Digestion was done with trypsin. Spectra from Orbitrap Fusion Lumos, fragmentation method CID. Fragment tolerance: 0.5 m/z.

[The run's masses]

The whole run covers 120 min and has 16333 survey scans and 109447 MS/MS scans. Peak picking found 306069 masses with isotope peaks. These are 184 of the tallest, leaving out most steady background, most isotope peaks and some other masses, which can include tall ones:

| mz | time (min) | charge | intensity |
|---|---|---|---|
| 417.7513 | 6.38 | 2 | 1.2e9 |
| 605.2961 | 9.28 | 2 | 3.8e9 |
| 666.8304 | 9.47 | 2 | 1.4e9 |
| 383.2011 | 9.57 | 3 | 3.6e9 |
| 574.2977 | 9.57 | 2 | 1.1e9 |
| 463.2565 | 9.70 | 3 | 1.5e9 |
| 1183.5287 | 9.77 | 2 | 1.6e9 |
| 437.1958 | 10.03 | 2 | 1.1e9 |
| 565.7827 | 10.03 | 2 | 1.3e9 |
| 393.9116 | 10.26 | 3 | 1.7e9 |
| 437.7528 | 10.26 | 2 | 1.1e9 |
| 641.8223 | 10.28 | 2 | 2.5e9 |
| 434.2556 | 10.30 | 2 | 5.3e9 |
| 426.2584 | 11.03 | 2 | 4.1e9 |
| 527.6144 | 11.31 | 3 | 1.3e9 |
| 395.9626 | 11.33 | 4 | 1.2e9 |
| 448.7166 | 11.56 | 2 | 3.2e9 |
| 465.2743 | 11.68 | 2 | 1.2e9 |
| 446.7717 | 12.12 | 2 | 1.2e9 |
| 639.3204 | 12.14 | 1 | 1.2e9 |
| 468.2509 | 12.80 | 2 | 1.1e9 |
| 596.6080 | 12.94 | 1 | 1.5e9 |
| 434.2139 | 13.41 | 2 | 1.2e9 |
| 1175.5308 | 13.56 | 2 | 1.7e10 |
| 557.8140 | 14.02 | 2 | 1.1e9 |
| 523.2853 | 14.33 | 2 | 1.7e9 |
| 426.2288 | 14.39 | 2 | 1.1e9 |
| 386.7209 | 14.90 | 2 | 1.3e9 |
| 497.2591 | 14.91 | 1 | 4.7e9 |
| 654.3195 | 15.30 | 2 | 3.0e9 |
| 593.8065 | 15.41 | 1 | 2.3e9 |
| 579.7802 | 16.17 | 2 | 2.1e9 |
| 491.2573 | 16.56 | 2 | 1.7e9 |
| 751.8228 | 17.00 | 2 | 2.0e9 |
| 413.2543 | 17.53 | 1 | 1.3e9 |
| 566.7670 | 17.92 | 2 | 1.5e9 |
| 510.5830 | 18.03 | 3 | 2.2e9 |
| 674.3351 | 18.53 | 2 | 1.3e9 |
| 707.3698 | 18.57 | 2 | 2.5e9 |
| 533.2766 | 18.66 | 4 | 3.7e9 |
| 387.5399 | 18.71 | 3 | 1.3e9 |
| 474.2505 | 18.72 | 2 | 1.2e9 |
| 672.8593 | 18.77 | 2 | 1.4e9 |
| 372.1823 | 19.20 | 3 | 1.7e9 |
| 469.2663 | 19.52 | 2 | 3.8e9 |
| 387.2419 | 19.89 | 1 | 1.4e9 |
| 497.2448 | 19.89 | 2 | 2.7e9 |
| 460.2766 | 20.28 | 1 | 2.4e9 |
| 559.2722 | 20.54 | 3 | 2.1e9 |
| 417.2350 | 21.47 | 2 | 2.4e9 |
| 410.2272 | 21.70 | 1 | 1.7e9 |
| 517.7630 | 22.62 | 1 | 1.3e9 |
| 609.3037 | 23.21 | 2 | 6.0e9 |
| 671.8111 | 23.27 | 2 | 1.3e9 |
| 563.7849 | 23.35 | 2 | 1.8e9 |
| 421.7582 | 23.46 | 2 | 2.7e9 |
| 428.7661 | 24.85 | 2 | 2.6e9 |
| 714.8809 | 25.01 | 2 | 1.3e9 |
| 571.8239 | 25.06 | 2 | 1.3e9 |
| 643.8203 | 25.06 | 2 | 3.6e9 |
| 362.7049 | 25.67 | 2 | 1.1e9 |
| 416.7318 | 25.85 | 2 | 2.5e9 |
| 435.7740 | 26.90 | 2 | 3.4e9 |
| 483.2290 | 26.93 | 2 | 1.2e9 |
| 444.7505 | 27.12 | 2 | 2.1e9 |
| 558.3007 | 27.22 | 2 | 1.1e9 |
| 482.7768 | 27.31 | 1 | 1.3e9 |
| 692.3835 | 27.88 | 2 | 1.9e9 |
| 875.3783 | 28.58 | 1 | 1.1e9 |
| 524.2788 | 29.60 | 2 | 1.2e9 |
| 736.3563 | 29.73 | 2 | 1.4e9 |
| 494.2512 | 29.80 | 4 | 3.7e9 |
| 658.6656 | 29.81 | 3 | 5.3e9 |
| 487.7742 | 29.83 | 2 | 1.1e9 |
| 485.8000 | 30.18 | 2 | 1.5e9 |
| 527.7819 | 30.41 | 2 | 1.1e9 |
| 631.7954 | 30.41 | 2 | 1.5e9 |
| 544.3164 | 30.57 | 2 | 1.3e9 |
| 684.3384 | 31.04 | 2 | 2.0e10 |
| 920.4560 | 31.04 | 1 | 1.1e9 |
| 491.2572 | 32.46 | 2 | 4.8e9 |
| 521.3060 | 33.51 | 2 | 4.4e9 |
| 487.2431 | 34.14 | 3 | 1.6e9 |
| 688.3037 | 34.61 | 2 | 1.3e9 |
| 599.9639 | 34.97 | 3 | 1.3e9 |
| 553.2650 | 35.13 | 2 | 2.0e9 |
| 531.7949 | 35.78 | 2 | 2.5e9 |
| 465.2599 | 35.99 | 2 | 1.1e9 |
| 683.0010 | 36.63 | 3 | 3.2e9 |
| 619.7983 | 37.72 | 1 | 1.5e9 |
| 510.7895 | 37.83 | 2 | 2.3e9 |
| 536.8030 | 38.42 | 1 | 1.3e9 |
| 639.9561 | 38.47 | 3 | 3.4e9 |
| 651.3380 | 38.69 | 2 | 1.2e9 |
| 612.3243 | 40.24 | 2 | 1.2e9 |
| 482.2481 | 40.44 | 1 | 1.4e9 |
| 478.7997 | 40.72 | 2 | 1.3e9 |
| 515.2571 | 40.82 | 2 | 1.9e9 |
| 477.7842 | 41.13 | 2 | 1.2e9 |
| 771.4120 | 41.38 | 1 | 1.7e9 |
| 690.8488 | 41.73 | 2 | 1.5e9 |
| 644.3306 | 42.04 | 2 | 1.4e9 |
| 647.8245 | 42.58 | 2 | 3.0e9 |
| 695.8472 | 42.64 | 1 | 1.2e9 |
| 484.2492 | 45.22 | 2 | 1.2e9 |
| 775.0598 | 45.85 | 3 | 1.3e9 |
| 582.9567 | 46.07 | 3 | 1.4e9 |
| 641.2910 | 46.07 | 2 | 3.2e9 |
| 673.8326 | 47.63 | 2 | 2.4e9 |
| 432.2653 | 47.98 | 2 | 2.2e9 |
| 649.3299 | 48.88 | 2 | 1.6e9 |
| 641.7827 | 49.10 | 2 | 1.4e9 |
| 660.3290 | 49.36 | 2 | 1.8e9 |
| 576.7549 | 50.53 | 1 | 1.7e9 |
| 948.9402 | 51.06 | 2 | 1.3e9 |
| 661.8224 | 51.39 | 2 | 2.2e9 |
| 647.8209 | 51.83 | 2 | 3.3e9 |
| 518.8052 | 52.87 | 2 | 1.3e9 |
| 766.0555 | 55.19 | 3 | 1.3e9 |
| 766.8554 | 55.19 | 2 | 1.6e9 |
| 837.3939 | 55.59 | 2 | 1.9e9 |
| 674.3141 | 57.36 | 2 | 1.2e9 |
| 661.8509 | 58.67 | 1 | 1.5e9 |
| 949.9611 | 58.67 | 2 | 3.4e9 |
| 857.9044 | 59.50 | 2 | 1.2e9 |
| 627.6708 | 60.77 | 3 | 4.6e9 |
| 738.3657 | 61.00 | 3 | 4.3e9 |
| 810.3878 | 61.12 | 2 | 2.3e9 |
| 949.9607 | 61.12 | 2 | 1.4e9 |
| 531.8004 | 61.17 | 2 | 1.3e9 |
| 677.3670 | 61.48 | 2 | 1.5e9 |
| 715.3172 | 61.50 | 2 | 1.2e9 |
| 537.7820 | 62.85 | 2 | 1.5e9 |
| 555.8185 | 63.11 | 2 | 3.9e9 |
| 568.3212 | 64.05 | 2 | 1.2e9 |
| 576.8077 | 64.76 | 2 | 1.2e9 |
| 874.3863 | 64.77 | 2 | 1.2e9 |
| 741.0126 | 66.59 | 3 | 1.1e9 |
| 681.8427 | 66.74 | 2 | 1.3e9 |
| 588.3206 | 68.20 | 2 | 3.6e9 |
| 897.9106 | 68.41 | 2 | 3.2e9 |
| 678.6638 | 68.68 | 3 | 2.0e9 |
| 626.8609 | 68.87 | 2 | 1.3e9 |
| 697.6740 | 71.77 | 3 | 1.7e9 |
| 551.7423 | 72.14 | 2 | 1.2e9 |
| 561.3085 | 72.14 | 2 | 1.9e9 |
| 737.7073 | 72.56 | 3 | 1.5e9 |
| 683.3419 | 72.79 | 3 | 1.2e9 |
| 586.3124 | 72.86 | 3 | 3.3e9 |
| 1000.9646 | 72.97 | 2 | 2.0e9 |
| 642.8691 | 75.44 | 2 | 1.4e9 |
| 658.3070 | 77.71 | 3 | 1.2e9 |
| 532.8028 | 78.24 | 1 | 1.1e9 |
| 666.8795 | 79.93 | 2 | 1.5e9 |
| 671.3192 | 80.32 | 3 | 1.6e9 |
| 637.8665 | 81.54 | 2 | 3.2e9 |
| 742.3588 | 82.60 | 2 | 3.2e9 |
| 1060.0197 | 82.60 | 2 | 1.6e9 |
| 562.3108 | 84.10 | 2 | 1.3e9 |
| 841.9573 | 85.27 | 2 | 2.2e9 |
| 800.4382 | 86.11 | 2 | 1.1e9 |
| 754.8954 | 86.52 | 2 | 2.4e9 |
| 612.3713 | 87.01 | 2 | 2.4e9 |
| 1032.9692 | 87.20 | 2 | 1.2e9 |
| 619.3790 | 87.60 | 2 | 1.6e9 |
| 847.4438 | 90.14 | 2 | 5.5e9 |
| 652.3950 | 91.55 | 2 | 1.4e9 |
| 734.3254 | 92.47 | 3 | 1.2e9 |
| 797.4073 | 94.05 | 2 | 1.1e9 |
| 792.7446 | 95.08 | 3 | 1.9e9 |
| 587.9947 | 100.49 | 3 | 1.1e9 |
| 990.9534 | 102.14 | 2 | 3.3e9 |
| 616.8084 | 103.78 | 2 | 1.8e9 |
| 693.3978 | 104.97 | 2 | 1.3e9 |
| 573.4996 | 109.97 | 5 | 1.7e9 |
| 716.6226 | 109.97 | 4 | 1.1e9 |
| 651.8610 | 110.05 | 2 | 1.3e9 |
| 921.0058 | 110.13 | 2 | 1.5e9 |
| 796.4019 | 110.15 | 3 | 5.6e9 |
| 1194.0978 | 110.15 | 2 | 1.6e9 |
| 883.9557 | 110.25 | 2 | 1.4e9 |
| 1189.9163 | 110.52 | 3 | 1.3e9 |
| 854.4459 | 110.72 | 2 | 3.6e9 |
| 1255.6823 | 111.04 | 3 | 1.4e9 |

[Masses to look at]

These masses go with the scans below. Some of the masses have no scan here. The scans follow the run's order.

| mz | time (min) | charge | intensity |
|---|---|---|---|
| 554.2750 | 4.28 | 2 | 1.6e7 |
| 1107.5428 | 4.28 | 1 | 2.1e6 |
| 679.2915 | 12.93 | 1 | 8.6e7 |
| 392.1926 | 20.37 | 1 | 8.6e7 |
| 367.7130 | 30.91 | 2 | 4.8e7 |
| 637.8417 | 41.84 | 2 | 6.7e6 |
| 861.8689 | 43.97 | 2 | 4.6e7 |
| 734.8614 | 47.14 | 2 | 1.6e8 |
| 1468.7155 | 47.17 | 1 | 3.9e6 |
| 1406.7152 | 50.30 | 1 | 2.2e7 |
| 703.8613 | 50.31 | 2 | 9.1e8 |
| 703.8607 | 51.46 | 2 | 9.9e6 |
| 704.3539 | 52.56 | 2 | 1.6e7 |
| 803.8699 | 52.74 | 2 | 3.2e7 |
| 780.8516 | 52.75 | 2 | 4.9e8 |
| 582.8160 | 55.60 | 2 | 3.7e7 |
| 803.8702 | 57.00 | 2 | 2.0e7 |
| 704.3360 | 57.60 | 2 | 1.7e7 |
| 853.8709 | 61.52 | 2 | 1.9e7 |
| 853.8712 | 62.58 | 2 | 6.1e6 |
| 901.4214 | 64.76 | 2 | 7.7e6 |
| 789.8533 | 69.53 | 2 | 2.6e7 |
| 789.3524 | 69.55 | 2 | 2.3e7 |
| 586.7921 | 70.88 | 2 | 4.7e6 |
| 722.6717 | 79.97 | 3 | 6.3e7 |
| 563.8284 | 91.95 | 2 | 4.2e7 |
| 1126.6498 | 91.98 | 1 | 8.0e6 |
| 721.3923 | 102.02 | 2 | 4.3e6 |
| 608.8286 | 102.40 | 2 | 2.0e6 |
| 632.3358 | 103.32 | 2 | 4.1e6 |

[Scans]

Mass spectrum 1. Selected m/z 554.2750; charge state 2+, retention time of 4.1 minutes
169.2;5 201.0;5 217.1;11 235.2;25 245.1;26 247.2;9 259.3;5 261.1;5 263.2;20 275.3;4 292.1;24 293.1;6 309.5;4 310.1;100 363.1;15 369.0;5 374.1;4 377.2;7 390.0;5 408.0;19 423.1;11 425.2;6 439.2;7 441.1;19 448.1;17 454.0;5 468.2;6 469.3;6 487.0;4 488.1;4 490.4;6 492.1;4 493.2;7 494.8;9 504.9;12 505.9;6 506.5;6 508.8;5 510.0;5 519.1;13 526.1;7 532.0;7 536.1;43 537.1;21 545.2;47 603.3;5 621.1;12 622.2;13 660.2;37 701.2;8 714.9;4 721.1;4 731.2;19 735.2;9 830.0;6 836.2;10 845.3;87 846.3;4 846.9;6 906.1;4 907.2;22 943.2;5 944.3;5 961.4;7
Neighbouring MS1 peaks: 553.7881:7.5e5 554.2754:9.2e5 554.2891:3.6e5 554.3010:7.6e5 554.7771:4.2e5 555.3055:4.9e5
Matches:
1) YVNAGNVENK (very high, 99%)
What each peak is:
261.1 y2+ +NK
390.0 y3+ +E
603.3 y5+ +NV
660.2 y6+ +G
731.2 y7+ +A
845.3 y8+ +N
423.1 y8++
263.2 b2+ +YV
377.2 b3+ +N
448.1 b4+ +A
961.4 b9+
245.1 b2-H2O+
487.0 b5-H2O+
488.1 b5-NH3+
701.2 b7-NH3+
943.2 b9-H2O+
545.2 precursor-H2O++
846.3 y8+ isotope

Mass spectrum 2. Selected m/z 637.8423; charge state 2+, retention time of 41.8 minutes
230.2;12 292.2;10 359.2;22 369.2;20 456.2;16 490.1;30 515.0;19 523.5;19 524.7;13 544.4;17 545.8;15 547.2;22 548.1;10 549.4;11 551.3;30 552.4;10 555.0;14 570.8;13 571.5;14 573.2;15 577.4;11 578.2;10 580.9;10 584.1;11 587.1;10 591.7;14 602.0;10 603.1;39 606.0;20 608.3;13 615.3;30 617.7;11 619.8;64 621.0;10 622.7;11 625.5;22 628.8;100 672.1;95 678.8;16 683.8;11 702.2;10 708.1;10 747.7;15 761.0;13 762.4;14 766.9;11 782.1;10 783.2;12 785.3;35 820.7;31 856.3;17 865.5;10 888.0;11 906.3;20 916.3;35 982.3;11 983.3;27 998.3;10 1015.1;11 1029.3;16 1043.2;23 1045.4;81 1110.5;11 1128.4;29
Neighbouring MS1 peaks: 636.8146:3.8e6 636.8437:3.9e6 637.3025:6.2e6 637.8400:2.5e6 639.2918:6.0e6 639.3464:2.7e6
Matches:
1) TQEMIGNQILK (very high, 99%)
What each peak is:
615.3 y5+
672.1 y6+ +G
785.3 y7+ +I
916.3 y8+ +M
1045.4 y9+ +E
490.1 b4+
603.1 b5+ +I
1128.4 b10+
998.3 b9-NH3+
628.8 precursor-H2O++

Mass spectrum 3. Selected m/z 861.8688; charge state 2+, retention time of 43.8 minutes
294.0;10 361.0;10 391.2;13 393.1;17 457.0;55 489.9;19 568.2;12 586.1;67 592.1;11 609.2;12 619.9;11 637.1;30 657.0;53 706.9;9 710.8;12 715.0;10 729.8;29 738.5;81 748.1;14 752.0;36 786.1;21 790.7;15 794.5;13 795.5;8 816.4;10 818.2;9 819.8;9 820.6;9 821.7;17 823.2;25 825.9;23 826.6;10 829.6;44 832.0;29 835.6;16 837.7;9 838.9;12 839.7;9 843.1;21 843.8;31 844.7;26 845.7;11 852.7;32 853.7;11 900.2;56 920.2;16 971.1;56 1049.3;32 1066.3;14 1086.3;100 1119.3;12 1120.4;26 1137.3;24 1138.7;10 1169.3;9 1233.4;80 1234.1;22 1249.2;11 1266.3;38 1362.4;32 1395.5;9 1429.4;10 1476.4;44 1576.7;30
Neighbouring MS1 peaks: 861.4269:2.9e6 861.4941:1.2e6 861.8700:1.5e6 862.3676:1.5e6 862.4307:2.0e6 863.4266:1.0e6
Matches:
1) FVNEFDANEAEYM(+15.99)K (very high, 99%)
What each peak is:
294.0 y2+ +M(+15.99)K
457.0 y3+ +Y
586.1 y4+ +E
657.0 y5+ +A
786.1 y6+ +E
900.2 y7+ +N
971.1 y8+ +A
1086.3 y9+ +D
1233.4 y10+ +F
1362.4 y11+ +E
1476.4 y12+ +N
738.5 y12++
361.0 b3+ +FVN
489.9 b4+ +E
637.1 b5+ +F
752.0 b6+ +D
823.2 b7+ +A
1066.3 b9+ +NE
1137.3 b10+ +A
1266.3 b11+ +E
1429.4 b12+ +Y
729.8 y12-H2O++
920.2 b8-NH3+
1119.3 b10-H2O+
1120.4 b10-NH3+
852.7 precursor-H2O++

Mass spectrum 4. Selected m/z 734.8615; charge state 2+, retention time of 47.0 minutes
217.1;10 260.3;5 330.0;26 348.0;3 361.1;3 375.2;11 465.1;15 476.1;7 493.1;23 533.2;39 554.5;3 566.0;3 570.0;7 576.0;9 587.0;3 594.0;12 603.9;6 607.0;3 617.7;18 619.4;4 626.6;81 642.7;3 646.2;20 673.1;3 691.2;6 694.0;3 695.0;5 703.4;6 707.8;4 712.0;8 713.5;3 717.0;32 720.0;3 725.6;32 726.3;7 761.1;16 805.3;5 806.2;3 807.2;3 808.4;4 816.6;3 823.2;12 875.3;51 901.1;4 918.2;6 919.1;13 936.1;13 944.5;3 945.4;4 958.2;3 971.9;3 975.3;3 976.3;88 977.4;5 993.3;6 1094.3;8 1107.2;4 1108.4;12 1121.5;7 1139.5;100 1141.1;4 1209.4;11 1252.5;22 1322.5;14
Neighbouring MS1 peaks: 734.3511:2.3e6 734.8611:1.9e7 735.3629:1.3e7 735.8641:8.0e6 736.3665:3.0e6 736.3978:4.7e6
Matches:
1) SEIYTNDLGTDIK (very high, 99%)
What each peak is:
375.2 y3+ +DIK
476.1 y4+ +T
533.2 y5+ +G
646.2 y6+ +L
761.1 y7+ +D
875.3 y8+ +N
976.3 y9+ +T
1139.5 y10+ +Y
1252.5 y11+ +I
626.6 y11++
217.1 b2+ +SE
330.0 b3+ +I
493.1 b4+ +Y
594.0 b5+ +T
823.2 b7+ +ND
993.3 b9+ +LG
1094.3 b10+ +T
1209.4 b11+ +D
1322.5 b12+ +I
1121.5 y10-H2O+
617.7 y11-H2O++
576.0 b5-H2O+
975.3 b9-H2O+
465.1 a4+
725.6 precursor-H2O++
977.4 y9+ isotope

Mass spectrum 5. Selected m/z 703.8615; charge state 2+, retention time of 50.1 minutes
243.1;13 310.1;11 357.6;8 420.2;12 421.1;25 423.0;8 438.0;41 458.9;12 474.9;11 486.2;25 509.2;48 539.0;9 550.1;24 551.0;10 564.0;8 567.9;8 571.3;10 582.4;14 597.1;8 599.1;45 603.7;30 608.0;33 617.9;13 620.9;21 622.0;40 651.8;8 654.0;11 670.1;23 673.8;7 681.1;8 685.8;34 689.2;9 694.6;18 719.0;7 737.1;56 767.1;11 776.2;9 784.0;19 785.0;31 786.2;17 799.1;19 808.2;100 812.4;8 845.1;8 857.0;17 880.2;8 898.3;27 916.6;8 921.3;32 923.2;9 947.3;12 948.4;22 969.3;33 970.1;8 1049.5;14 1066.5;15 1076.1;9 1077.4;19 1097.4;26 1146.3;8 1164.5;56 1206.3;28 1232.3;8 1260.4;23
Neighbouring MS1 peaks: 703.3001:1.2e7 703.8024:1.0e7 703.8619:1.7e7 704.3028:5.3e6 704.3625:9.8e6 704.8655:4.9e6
Matches:
1) IEDQLAEVAQYK (very high, 99%)
What each peak is:
310.1 y2+ +YK
438.0 y3+ +Q
509.2 y4+ +A
608.0 y5+ +V
737.1 y6+ +E
808.2 y7+ +A
921.3 y8+ +L
1049.5 y9+ +Q
1164.5 y10+ +D
243.1 b2+ +IE
486.2 b4+ +DQ
599.1 b5+ +L
670.1 b6+ +A
799.1 b7+ +E
898.3 b8+ +V
969.3 b9+ +A
1097.4 b10+ +Q
1260.4 b11+ +Y
420.2 y3-H2O+
421.1 y3-NH3+
719.0 y6-H2O+
1146.3 y10-H2O+
880.2 b8-H2O+
1232.3 a11+
694.6 precursor-H2O++
970.1 b9+ isotope

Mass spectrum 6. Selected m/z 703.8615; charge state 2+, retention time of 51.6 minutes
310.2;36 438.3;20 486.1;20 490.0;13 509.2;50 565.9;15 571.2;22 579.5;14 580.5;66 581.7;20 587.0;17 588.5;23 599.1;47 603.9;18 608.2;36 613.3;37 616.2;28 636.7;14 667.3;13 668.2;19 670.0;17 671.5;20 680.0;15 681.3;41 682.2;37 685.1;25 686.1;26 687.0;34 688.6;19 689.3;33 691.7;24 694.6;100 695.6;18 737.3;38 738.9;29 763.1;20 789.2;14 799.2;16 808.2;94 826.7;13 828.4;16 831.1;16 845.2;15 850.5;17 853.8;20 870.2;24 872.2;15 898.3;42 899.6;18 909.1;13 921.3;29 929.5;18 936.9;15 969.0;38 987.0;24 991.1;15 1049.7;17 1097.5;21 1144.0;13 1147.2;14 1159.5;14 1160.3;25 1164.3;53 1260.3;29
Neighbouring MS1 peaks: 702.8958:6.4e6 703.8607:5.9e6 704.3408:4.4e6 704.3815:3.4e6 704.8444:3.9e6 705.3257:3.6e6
Same precursor as scan 5. Shared peaks include scan 5's y2+, y3+, y4+, y5+, y6+, y7+, y8+ and y10+.
Matches:
1) IEDQLAEVAQYK (very high, 99%)
What each peak is:
310.2 y2+ +YK
438.3 y3+ +Q
509.2 y4+ +A
608.2 y5+ +V
737.3 y6+ +E
808.2 y7+ +A
921.3 y8+ +L
1164.3 y10+ +DQ
486.1 b4+
599.1 b5+ +L
670.0 b6+ +A
799.2 b7+ +E
898.3 b8+ +V
1097.5 b10+ +AQ
1260.3 b11+ +Y
571.2 a5+
694.6 precursor-H2O++

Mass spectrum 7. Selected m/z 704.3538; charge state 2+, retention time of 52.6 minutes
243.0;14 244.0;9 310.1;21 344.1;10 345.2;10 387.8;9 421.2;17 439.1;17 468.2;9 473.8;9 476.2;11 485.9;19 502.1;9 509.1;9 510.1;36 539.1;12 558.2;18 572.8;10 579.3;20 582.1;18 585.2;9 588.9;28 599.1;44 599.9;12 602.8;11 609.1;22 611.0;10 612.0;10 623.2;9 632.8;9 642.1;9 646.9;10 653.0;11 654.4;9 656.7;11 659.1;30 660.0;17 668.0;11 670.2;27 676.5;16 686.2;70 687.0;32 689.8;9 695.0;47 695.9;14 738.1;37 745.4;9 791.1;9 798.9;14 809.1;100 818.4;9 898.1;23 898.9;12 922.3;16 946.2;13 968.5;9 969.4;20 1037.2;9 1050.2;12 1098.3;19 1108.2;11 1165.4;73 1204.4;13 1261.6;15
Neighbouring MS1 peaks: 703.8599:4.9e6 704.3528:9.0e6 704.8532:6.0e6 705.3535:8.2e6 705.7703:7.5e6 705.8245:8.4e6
Against scan 5, this peptide measures about 0.98 Da heavier. Recurring here: scan 5's b2+, b4+, b5+, b6+, b8+, b9+ and y2+.
Matches:
1) IEDQLAEVAQ(+0.98)YK (very high, 99%)
What each peak is:
310.1 y2+ +YK
439.1 y3+ +Q(+0.98)
510.1 y4+ +A
609.1 y5+ +V
738.1 y6+ +E
809.1 y7+ +A
922.3 y8+ +L
1050.2 y9+ +Q
1165.4 y10+ +D
243.0 b2+ +IE
485.9 b4+ +DQ
599.1 b5+ +L
670.2 b6+ +A
898.1 b8+ +EV
969.4 b9+ +A
1098.3 b10+ +Q(+0.98)
468.2 b4-H2O+
582.1 b5-NH3+
695.0 precursor-H2O++
599.9 b5+ isotope

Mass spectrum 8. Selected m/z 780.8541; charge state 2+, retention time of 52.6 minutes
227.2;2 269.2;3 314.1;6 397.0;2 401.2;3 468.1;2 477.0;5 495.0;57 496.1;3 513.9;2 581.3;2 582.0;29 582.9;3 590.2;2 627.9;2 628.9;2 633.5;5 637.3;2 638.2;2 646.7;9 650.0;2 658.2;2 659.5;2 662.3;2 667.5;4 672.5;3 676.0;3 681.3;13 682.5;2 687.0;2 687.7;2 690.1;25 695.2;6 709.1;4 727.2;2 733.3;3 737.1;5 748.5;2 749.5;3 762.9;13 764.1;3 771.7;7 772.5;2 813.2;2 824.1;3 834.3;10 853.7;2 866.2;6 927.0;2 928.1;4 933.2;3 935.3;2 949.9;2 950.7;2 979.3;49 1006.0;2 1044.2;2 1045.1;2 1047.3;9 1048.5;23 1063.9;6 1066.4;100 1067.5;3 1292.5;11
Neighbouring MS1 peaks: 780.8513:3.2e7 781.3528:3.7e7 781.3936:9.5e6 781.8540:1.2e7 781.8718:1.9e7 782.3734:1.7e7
Matches:
1) WLHGNEELSPESY (very high, 99%)
What each peak is:
269.2 y2+ +SY
495.0 y4+ +PE
582.0 y5+ +S
695.2 y6+ +L
737.1 b6+
866.2 b7+ +E
979.3 b8+ +L
1066.4 b9+ +S
1292.5 b11+ +PE
646.7 b11++
690.1 b12++ +S
1048.5 b9-H2O+
681.3 b12-H2O++
709.1 a6+
771.7 precursor-H2O++
496.1 y4+ isotope
582.9 y5+ isotope
1067.5 b9+ isotope

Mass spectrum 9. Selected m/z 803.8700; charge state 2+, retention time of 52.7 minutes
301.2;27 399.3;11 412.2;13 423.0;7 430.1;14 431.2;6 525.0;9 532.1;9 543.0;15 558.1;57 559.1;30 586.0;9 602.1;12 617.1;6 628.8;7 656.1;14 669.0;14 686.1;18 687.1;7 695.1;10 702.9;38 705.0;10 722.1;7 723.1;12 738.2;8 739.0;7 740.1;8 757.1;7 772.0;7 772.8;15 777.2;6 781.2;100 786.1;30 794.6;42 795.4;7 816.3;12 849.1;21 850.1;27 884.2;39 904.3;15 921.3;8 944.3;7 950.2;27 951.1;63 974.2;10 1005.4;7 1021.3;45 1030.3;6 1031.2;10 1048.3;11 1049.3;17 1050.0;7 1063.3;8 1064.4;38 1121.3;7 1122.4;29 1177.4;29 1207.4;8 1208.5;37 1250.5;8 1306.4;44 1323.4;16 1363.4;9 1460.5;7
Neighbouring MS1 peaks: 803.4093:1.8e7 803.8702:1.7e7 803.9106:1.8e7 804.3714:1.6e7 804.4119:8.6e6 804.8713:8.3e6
Matches:
1) C(+125.05)QQTHC(+125.05)IIEGPK (very high, 99%)
What each peak is:
301.2 y3+ +GPK
430.1 y4+ +E
543.0 y5+ +I
656.1 y6+ +I
884.2 y7+ +C(+125.05)
1021.3 y8+ +H
1122.4 y9+ +T
1250.5 y10+ +Q
586.0 b4+
723.1 b5+ +H
951.1 b6+ +C(+125.05)
1064.4 b7+ +I
1177.4 b8+ +I
1306.4 b9+ +E
1363.4 b10+ +G
1460.5 b11+ +P
412.2 y4-H2O+
525.0 y5-H2O+
705.0 b5-H2O+
558.1 a4+
695.1 a5+
794.6 precursor-H2O++

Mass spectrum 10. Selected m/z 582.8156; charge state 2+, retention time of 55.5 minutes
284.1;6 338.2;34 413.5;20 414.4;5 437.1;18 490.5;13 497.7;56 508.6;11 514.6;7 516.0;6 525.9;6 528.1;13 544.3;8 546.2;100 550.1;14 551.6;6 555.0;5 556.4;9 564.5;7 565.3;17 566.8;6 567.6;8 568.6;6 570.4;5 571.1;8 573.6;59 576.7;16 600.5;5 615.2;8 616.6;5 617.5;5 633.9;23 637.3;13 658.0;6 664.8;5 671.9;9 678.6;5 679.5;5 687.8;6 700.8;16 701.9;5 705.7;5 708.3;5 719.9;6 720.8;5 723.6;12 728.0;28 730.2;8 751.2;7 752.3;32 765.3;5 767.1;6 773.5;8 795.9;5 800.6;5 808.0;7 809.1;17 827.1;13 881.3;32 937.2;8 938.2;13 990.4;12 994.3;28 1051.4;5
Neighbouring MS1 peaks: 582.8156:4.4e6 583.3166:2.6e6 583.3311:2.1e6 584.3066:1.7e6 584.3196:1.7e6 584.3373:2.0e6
Matches:
1) GIIEDSIVYR (very high, 99%)
What each peak is:
338.2 y2+ +YR
437.1 y3+ +V
550.1 y4+ +I
637.3 y5+ +S
752.3 y6+ +D
881.3 y7+ +E
994.3 y8+ +I
497.7 y8++
284.1 b3+ +GII
528.1 b5+ +ED
615.2 b6+ +S
728.0 b7+ +I
827.1 b8+ +V
990.4 b9+ +Y
573.6 precursor-H2O++

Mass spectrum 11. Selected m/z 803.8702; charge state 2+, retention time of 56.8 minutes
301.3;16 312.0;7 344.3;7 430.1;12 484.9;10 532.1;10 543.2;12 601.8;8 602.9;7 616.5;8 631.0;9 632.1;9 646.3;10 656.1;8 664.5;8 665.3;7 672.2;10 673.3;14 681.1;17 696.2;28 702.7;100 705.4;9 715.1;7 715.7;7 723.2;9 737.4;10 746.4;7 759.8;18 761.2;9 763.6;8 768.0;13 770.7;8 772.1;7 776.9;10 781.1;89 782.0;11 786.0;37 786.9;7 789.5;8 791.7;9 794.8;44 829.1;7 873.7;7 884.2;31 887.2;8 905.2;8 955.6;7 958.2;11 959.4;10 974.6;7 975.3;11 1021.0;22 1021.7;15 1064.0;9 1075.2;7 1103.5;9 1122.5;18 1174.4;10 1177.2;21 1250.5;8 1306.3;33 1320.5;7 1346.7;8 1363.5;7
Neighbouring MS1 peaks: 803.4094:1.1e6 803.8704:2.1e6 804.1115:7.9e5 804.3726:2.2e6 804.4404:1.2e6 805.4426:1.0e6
Same precursor as scan 9, but 4 min later. Shared peaks include scan 9's b10+, y3+, y4+, y5+, y6+, y7+, y9+ and y10+.
Matches:
1) C(+125.05)QQTHC(+125.05)IIEGPK (very high, 99%)
What each peak is:
301.3 y3+ +GPK
430.1 y4+ +E
543.2 y5+ +I
656.1 y6+ +I
884.2 y7+ +C(+125.05)
1122.5 y9+ +TH
1250.5 y10+ +Q
484.9 b3+ +C(+125.05)QQ
723.2 b5+ +TH
1177.2 b8+ +C(+125.05)II
1306.3 b9+ +E
1363.5 b10+ +G
794.8 precursor-H2O++

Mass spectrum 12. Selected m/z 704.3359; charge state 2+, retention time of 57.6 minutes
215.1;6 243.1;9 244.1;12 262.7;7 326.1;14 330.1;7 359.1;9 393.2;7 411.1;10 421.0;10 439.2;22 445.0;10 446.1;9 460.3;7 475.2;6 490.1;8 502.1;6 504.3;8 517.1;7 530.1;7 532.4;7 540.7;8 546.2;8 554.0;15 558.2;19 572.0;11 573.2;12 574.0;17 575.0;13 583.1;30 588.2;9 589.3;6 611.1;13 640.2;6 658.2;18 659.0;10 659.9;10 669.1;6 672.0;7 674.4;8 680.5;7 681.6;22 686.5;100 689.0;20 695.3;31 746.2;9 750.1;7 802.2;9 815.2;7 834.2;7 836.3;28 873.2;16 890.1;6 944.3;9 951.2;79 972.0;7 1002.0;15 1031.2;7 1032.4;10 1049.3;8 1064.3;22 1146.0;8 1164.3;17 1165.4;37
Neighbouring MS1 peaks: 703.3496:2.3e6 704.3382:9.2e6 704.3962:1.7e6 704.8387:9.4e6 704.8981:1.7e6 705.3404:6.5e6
Matches:
1) EITIN(+0.98)FDGASDPK (very high, 99%)
What each peak is:
244.1 y2+ +PK
359.1 y3+ +D
517.1 y5+ +AS
574.0 y6+ +G
689.0 y7+ +D
836.3 y8+ +F
951.2 y9+ +N(+0.98)
1064.3 y10+ +I
1165.4 y11+ +T
583.1 y11++
243.1 b2+ +EI
572.0 b5+ +TIN(+0.98)
834.2 b7+ +FD
1049.3 b10+ +GAS
1164.3 b11+ +D
672.0 y7-NH3+
326.1 b3-H2O+
439.2 b4-H2O+
554.0 b5-H2O+
873.2 b8-H2O+
944.3 b9-H2O+
1031.2 b10-H2O+
215.1 a2+
695.3 precursor-H2O++

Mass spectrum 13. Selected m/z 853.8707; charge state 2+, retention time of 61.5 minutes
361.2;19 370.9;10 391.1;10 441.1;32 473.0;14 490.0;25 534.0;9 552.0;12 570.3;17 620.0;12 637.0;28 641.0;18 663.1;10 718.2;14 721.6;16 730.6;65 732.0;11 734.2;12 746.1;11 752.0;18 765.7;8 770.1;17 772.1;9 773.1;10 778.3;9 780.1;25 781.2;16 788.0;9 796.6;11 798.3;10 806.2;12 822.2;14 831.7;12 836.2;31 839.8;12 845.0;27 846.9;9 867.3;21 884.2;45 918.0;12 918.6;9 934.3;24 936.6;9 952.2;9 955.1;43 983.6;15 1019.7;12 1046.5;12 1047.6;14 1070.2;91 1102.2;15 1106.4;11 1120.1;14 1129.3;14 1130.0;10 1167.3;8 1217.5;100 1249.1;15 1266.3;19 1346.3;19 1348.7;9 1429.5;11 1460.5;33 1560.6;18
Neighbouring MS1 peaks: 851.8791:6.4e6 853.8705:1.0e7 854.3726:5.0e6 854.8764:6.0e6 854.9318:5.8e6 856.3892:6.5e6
Relative to scan 3, this peptide measures about 16.00 Da lighter. Shared peaks include scan 3's b3+, b4+, b5+, b6+, b11+ and b12+. Shifted by that mass: that scan's y3+ to 441.1, y4+ to 570.3, y5+ to 641.0, y6+ to 770.1, y7+ to 884.2.
Matches:
1) FVNEFDANEAEYMK (very high, 99%)
What each peak is:
441.1 y3+ +YMK
570.3 y4+ +E
641.0 y5+ +A
770.1 y6+ +E
884.2 y7+ +N
955.1 y8+ +A
1070.2 y9+ +D
1217.5 y10+ +F
1346.3 y11+ +E
1460.5 y12+ +N
730.6 y12++
361.2 b3+ +FVN
490.0 b4+ +E
637.0 b5+ +F
752.0 b6+ +D
1266.3 b11+
1429.5 b12+ +Y
1560.6 b13+ +M
473.0 b4-NH3+
620.0 b5-NH3+
734.2 b6-H2O+
806.2 b7-NH3+
845.0 precursor-H2O++

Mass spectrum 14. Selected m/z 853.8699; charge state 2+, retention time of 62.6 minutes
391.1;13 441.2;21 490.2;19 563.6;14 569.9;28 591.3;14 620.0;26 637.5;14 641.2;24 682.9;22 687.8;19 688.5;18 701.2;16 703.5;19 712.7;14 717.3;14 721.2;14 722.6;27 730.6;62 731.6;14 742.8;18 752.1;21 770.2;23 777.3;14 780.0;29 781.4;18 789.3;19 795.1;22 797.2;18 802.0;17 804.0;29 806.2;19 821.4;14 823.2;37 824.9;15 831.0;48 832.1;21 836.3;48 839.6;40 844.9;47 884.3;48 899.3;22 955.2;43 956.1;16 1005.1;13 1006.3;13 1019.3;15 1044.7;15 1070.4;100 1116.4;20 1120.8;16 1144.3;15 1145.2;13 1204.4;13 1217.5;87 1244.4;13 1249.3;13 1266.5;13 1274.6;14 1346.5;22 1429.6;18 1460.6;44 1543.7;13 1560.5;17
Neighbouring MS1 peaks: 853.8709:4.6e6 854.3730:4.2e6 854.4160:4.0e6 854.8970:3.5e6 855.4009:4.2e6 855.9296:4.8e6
Same precursor as scan 13. The peaks in common include that scan's y6+, y7+, y8+, y9+, y10+, y11+, y12+ and y12++.
Matches:
1) FVNEFDANEAEYMK (very high, 99%)
What each peak is:
441.2 y3+ +YMK
641.2 y5+ +AE
770.2 y6+ +E
884.3 y7+ +N
955.2 y8+ +A
1070.4 y9+ +D
1217.5 y10+ +F
1346.5 y11+ +E
1460.6 y12+ +N
730.6 y12++
490.2 b4+
752.1 b6+ +FD
823.2 b7+ +A
1266.5 b11+
1429.6 b12+ +Y
1560.5 b13+ +M
806.2 b7-NH3+
844.9 precursor-H2O++
956.1 y8+ isotope

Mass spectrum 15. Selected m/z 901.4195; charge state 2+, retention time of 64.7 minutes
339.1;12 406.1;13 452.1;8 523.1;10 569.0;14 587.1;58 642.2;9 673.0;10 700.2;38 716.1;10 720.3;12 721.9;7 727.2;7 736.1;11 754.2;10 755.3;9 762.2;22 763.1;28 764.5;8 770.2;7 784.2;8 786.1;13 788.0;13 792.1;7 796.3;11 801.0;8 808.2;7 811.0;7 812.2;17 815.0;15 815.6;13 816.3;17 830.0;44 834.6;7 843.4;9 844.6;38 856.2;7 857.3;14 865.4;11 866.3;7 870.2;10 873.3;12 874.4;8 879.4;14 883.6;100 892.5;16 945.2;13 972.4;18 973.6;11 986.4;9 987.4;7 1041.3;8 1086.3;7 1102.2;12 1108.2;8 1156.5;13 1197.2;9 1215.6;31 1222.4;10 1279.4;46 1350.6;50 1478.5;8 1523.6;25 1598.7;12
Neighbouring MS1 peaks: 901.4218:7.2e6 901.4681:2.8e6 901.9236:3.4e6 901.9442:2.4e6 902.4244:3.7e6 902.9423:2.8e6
Matches:
1) LPLQAGNYDNFYSDGK (very high, 99%)
What each peak is:
406.1 y4+
569.0 y5+ +Y
716.1 y6+ +F
945.2 y8+ +DN
1222.4 y10+ +NY
1279.4 y11+ +G
1350.6 y12+ +A
1478.5 y13+ +Q
796.3 y14++ +L
844.6 y15++ +P
452.1 b4+
523.1 b5+ +A
857.3 b8+ +GNY
972.4 b9+ +D
1086.3 b10+ +N
1598.7 b14+
812.2 y7-H2O+
892.5 precursor-H2O++

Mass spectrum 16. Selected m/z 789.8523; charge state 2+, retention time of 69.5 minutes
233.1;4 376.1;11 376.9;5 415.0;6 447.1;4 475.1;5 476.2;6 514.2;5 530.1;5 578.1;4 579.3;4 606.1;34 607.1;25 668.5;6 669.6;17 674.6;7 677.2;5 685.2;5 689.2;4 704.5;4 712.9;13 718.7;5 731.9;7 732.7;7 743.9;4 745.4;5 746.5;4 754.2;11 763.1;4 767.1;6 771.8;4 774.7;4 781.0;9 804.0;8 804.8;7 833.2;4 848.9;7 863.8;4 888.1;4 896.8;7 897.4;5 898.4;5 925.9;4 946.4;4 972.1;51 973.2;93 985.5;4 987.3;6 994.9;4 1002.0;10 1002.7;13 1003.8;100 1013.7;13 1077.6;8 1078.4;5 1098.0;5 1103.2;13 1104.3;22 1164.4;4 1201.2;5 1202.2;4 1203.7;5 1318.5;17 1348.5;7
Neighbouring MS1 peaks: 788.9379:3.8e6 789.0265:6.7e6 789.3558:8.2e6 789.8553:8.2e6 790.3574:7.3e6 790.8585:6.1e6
Matches:
1) FLDVMPEGEGQC(+125.05)K picked at isotope +1 (very high, 98%)
What each peak is:
689.2 y5+
972.1 y8+ +PEG
1103.2 y9+ +M
376.1 b3+ +FLD
475.1 b4+ +V
606.1 b5+ +M
685.2 b6-H2O+
233.1 a2+
447.1 a4+
578.1 a5+

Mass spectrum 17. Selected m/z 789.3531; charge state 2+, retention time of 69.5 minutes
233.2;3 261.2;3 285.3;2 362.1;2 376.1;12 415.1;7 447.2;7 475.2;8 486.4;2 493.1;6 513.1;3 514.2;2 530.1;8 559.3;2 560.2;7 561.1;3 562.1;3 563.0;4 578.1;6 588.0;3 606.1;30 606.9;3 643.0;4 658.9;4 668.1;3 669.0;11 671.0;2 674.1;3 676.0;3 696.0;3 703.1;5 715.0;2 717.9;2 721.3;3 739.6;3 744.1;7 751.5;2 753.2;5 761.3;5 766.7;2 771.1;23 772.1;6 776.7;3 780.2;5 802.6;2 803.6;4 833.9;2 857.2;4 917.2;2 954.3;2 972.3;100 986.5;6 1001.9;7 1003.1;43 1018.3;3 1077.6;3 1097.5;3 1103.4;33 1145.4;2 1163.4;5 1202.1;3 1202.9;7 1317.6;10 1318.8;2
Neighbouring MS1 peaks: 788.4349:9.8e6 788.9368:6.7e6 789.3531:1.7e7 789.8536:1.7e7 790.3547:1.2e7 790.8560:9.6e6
Matches:
1) FLDVMPEGEGQC(+125.05)K (very high, 99%)
What each peak is:
560.2 y4+
972.3 y8+
1103.4 y9+ +M
1317.6 y11+ +DV
261.2 b2+ +FL
376.1 b3+ +D
475.2 b4+ +V
606.1 b5+ +M
1018.3 b9+
954.3 y8-H2O+
233.2 a2+
447.2 a4+
561.1 y4+ isotope
606.9 b5+ isotope

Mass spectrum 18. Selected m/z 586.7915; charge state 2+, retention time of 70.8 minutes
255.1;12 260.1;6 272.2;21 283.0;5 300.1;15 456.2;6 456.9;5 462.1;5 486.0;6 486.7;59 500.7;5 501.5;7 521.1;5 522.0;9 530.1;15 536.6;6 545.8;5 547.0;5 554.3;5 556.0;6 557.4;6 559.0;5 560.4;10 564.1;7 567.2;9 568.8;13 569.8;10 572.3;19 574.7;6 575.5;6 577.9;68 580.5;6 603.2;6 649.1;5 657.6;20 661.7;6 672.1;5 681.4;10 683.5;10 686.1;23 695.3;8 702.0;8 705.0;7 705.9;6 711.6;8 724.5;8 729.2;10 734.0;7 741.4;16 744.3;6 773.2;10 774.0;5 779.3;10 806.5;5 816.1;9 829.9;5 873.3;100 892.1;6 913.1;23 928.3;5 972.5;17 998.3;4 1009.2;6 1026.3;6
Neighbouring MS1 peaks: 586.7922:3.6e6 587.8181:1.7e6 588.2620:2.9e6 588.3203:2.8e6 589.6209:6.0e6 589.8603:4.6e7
Matches:
1) WLGNVC(+125.05)DIK (very high, 99%)
What each peak is:
260.1 y2+ +IK
603.2 y4+ +C(+125.05)D
702.0 y5+ +V
816.1 y6+ +N
873.3 y7+ +G
300.1 b2+ +WL
913.1 b7+
1026.3 b8+ +I
1009.2 b8-NH3+
998.3 a8+
577.9 precursor-H2O++

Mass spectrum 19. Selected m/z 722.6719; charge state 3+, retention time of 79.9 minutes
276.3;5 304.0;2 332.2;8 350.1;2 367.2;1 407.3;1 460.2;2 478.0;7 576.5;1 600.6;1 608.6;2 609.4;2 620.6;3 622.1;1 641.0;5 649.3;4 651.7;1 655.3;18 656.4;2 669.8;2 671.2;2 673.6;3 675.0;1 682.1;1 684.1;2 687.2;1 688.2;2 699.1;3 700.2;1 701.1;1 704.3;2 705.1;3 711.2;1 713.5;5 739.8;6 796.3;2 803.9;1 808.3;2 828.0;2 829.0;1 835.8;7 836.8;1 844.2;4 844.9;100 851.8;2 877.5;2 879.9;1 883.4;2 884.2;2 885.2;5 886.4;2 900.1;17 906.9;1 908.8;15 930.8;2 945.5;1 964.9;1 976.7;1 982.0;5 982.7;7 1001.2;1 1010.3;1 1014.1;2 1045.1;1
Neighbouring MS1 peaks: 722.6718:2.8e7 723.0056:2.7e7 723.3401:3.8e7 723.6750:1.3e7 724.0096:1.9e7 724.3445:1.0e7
Matches:
1) DSFQPIHTPEEGEEYFLK (very high, 99%)
What each peak is:
699.1 y5+
885.2 y7+ +GE
620.6 y10++ +PEE
739.8 y12++ +HT
844.9 y14++ +PI
908.8 y15++ +Q
982.7 y16++ +F
655.3 y16+++
478.0 b4+
688.2 b6+ +PI
835.8 y14-H2O++
900.1 y15-H2O++ or y15-NH3++
700.2 y5+ isotope
886.4 y7+ isotope

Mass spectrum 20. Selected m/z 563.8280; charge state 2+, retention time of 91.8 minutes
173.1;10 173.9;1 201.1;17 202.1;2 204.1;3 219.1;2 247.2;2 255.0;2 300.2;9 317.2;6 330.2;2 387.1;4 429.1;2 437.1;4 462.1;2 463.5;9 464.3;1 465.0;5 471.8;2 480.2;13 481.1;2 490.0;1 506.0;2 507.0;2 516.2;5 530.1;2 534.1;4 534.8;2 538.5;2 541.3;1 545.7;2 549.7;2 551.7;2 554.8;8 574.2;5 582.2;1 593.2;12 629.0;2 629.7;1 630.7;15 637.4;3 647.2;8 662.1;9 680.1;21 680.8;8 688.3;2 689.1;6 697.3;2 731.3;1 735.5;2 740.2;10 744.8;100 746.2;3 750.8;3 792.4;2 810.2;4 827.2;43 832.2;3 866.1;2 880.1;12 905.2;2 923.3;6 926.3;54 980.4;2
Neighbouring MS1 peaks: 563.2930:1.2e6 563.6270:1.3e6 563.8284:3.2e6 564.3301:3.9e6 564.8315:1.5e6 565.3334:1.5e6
Matches:
1) SLVSFIYIGK (very high, 99%)
What each peak is:
204.1 y2+ +GK
480.2 y4+ +YI
593.2 y5+ +I
740.2 y6+ +F
827.2 y7+ +S
926.3 y8+ +V
463.5 y8++
201.1 b2+ +SL
300.2 b3+ +V
387.1 b4+ +S
534.1 b5+ +F
647.2 b6+ +I
923.3 b8+ +YI
980.4 b9+ +G
516.2 b5-H2O+
905.2 b8-H2O+
173.1 a2+
554.8 precursor-H2O++
481.1 y4+ isotope

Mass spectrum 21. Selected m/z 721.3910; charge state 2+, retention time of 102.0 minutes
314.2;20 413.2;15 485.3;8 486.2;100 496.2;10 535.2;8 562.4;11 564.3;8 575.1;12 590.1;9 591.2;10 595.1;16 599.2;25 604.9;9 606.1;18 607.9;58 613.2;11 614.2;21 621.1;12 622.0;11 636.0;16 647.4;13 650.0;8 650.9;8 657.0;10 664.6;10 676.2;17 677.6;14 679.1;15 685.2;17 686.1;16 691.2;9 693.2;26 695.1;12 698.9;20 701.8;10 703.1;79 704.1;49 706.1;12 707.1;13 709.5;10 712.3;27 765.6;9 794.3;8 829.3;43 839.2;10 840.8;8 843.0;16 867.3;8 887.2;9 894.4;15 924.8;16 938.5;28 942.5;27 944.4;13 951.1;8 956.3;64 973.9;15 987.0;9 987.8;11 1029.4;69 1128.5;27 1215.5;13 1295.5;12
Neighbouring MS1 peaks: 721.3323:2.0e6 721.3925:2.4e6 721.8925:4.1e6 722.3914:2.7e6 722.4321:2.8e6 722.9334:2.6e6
Matches:
1) DVVVSLDDLPLEK (very high, 99%)
What each peak is:
486.2 y4+
599.2 y5+ +L
829.3 y7+ +DD
942.5 y8+ +L
1029.4 y9+ +S
1128.5 y10+ +V
614.2 y11++ +V
413.2 b4+
613.2 b6+ +SL
956.3 b9+ +DDL
1295.5 b12+ +PLE
712.3 precursor-H2O++

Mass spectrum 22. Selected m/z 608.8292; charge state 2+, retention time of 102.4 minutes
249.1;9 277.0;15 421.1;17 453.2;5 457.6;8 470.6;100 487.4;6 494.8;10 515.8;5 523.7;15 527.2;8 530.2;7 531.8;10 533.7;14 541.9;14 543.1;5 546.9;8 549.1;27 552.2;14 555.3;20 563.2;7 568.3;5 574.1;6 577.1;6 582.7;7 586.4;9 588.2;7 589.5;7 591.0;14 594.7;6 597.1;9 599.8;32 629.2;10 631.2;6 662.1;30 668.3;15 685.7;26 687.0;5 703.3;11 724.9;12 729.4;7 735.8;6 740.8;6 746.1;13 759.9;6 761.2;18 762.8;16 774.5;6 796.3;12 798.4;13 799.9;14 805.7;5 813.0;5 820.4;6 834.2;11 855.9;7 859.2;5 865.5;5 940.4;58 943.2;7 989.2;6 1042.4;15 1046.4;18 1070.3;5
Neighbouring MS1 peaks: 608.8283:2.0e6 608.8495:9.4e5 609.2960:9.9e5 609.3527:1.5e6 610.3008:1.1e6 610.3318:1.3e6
Matches:
1) GLGC(+125.05)VLQFVR (very high, 99%)
What each peak is:
421.1 y3+ +FVR
549.1 y4+ +Q
662.1 y5+ +L
761.2 y6+ +V
1046.4 y8+ +GC(+125.05)
523.7 y8++
555.3 b5+
668.3 b6+ +L
796.3 b7+ +Q
943.2 b8+ +F
1042.4 b9+ +V
527.2 a5+
599.8 precursor-H2O++

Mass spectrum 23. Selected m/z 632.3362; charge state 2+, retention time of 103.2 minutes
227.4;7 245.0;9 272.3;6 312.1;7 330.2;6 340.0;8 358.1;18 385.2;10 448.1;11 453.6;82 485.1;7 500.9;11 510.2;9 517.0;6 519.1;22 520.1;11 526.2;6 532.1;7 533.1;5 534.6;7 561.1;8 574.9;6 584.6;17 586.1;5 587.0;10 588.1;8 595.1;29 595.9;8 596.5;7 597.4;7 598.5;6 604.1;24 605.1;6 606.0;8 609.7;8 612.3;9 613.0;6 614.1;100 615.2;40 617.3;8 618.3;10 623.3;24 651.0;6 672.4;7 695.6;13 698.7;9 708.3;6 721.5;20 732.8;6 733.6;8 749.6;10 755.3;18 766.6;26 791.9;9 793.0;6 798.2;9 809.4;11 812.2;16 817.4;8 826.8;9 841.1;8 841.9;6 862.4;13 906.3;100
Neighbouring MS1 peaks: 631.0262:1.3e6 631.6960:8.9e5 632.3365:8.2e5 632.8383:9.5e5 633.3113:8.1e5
Matches:
1) EDIPTLFMGIK (high, 90%)
What each peak is:
448.1 y4+
595.1 y5+ +F
708.3 y6+ +L
809.4 y7+ +T
906.3 y8+ +P
453.6 y8++
510.2 y9++ +I
245.0 b2+ +ED
358.1 b3+ +I
340.0 b3-H2O+
798.2 b7-H2O+
330.2 a3+
623.3 precursor-H2O++

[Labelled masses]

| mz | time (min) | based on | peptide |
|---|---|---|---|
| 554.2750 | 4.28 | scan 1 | YVNAGNVENK |
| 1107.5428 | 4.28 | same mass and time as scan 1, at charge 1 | YVNAGNVENK |
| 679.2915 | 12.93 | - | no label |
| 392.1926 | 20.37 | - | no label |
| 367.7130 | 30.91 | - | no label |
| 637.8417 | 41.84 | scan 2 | TQEMIGNQILK |
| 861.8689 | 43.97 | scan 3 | FVNEFDANEAEYM(+15.99)K |
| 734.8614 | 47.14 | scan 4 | SEIYTNDLGTDIK |
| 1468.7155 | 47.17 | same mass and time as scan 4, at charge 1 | SEIYTNDLGTDIK |
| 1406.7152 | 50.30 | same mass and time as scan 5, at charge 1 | IEDQLAEVAQYK |
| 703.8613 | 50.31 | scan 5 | IEDQLAEVAQYK |
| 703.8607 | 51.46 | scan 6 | IEDQLAEVAQYK |
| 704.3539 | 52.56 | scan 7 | IEDQLAEVAQ(+0.98)YK |
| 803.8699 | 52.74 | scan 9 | C(+125.05)QQTHC(+125.05)IIEGPK |
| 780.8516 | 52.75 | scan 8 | WLHGNEELSPESY |
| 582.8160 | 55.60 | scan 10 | GIIEDSIVYR |
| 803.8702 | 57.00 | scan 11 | C(+125.05)QQTHC(+125.05)IIEGPK |
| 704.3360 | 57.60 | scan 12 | EITIN(+0.98)FDGASDPK |
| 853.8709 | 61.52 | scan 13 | FVNEFDANEAEYMK |
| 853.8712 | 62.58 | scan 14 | FVNEFDANEAEYMK |
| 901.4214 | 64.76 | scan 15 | LPLQAGNYDNFYSDGK |
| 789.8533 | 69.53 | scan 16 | FLDVMPEGEGQC(+125.05)K picked at isotope +1 |
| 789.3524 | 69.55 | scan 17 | FLDVMPEGEGQC(+125.05)K |
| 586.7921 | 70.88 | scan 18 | WLGNVC(+125.05)DIK |
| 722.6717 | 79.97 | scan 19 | DSFQPIHTPEEGEEYFLK |
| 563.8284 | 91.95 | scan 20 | SLVSFIYIGK |
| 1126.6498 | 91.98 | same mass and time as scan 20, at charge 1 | SLVSFIYIGK |
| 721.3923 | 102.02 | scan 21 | DVVVSLDDLPLEK |
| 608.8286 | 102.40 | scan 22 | GLGC(+125.05)VLQFVR |
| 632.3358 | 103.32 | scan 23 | EDIPTLFMGIK |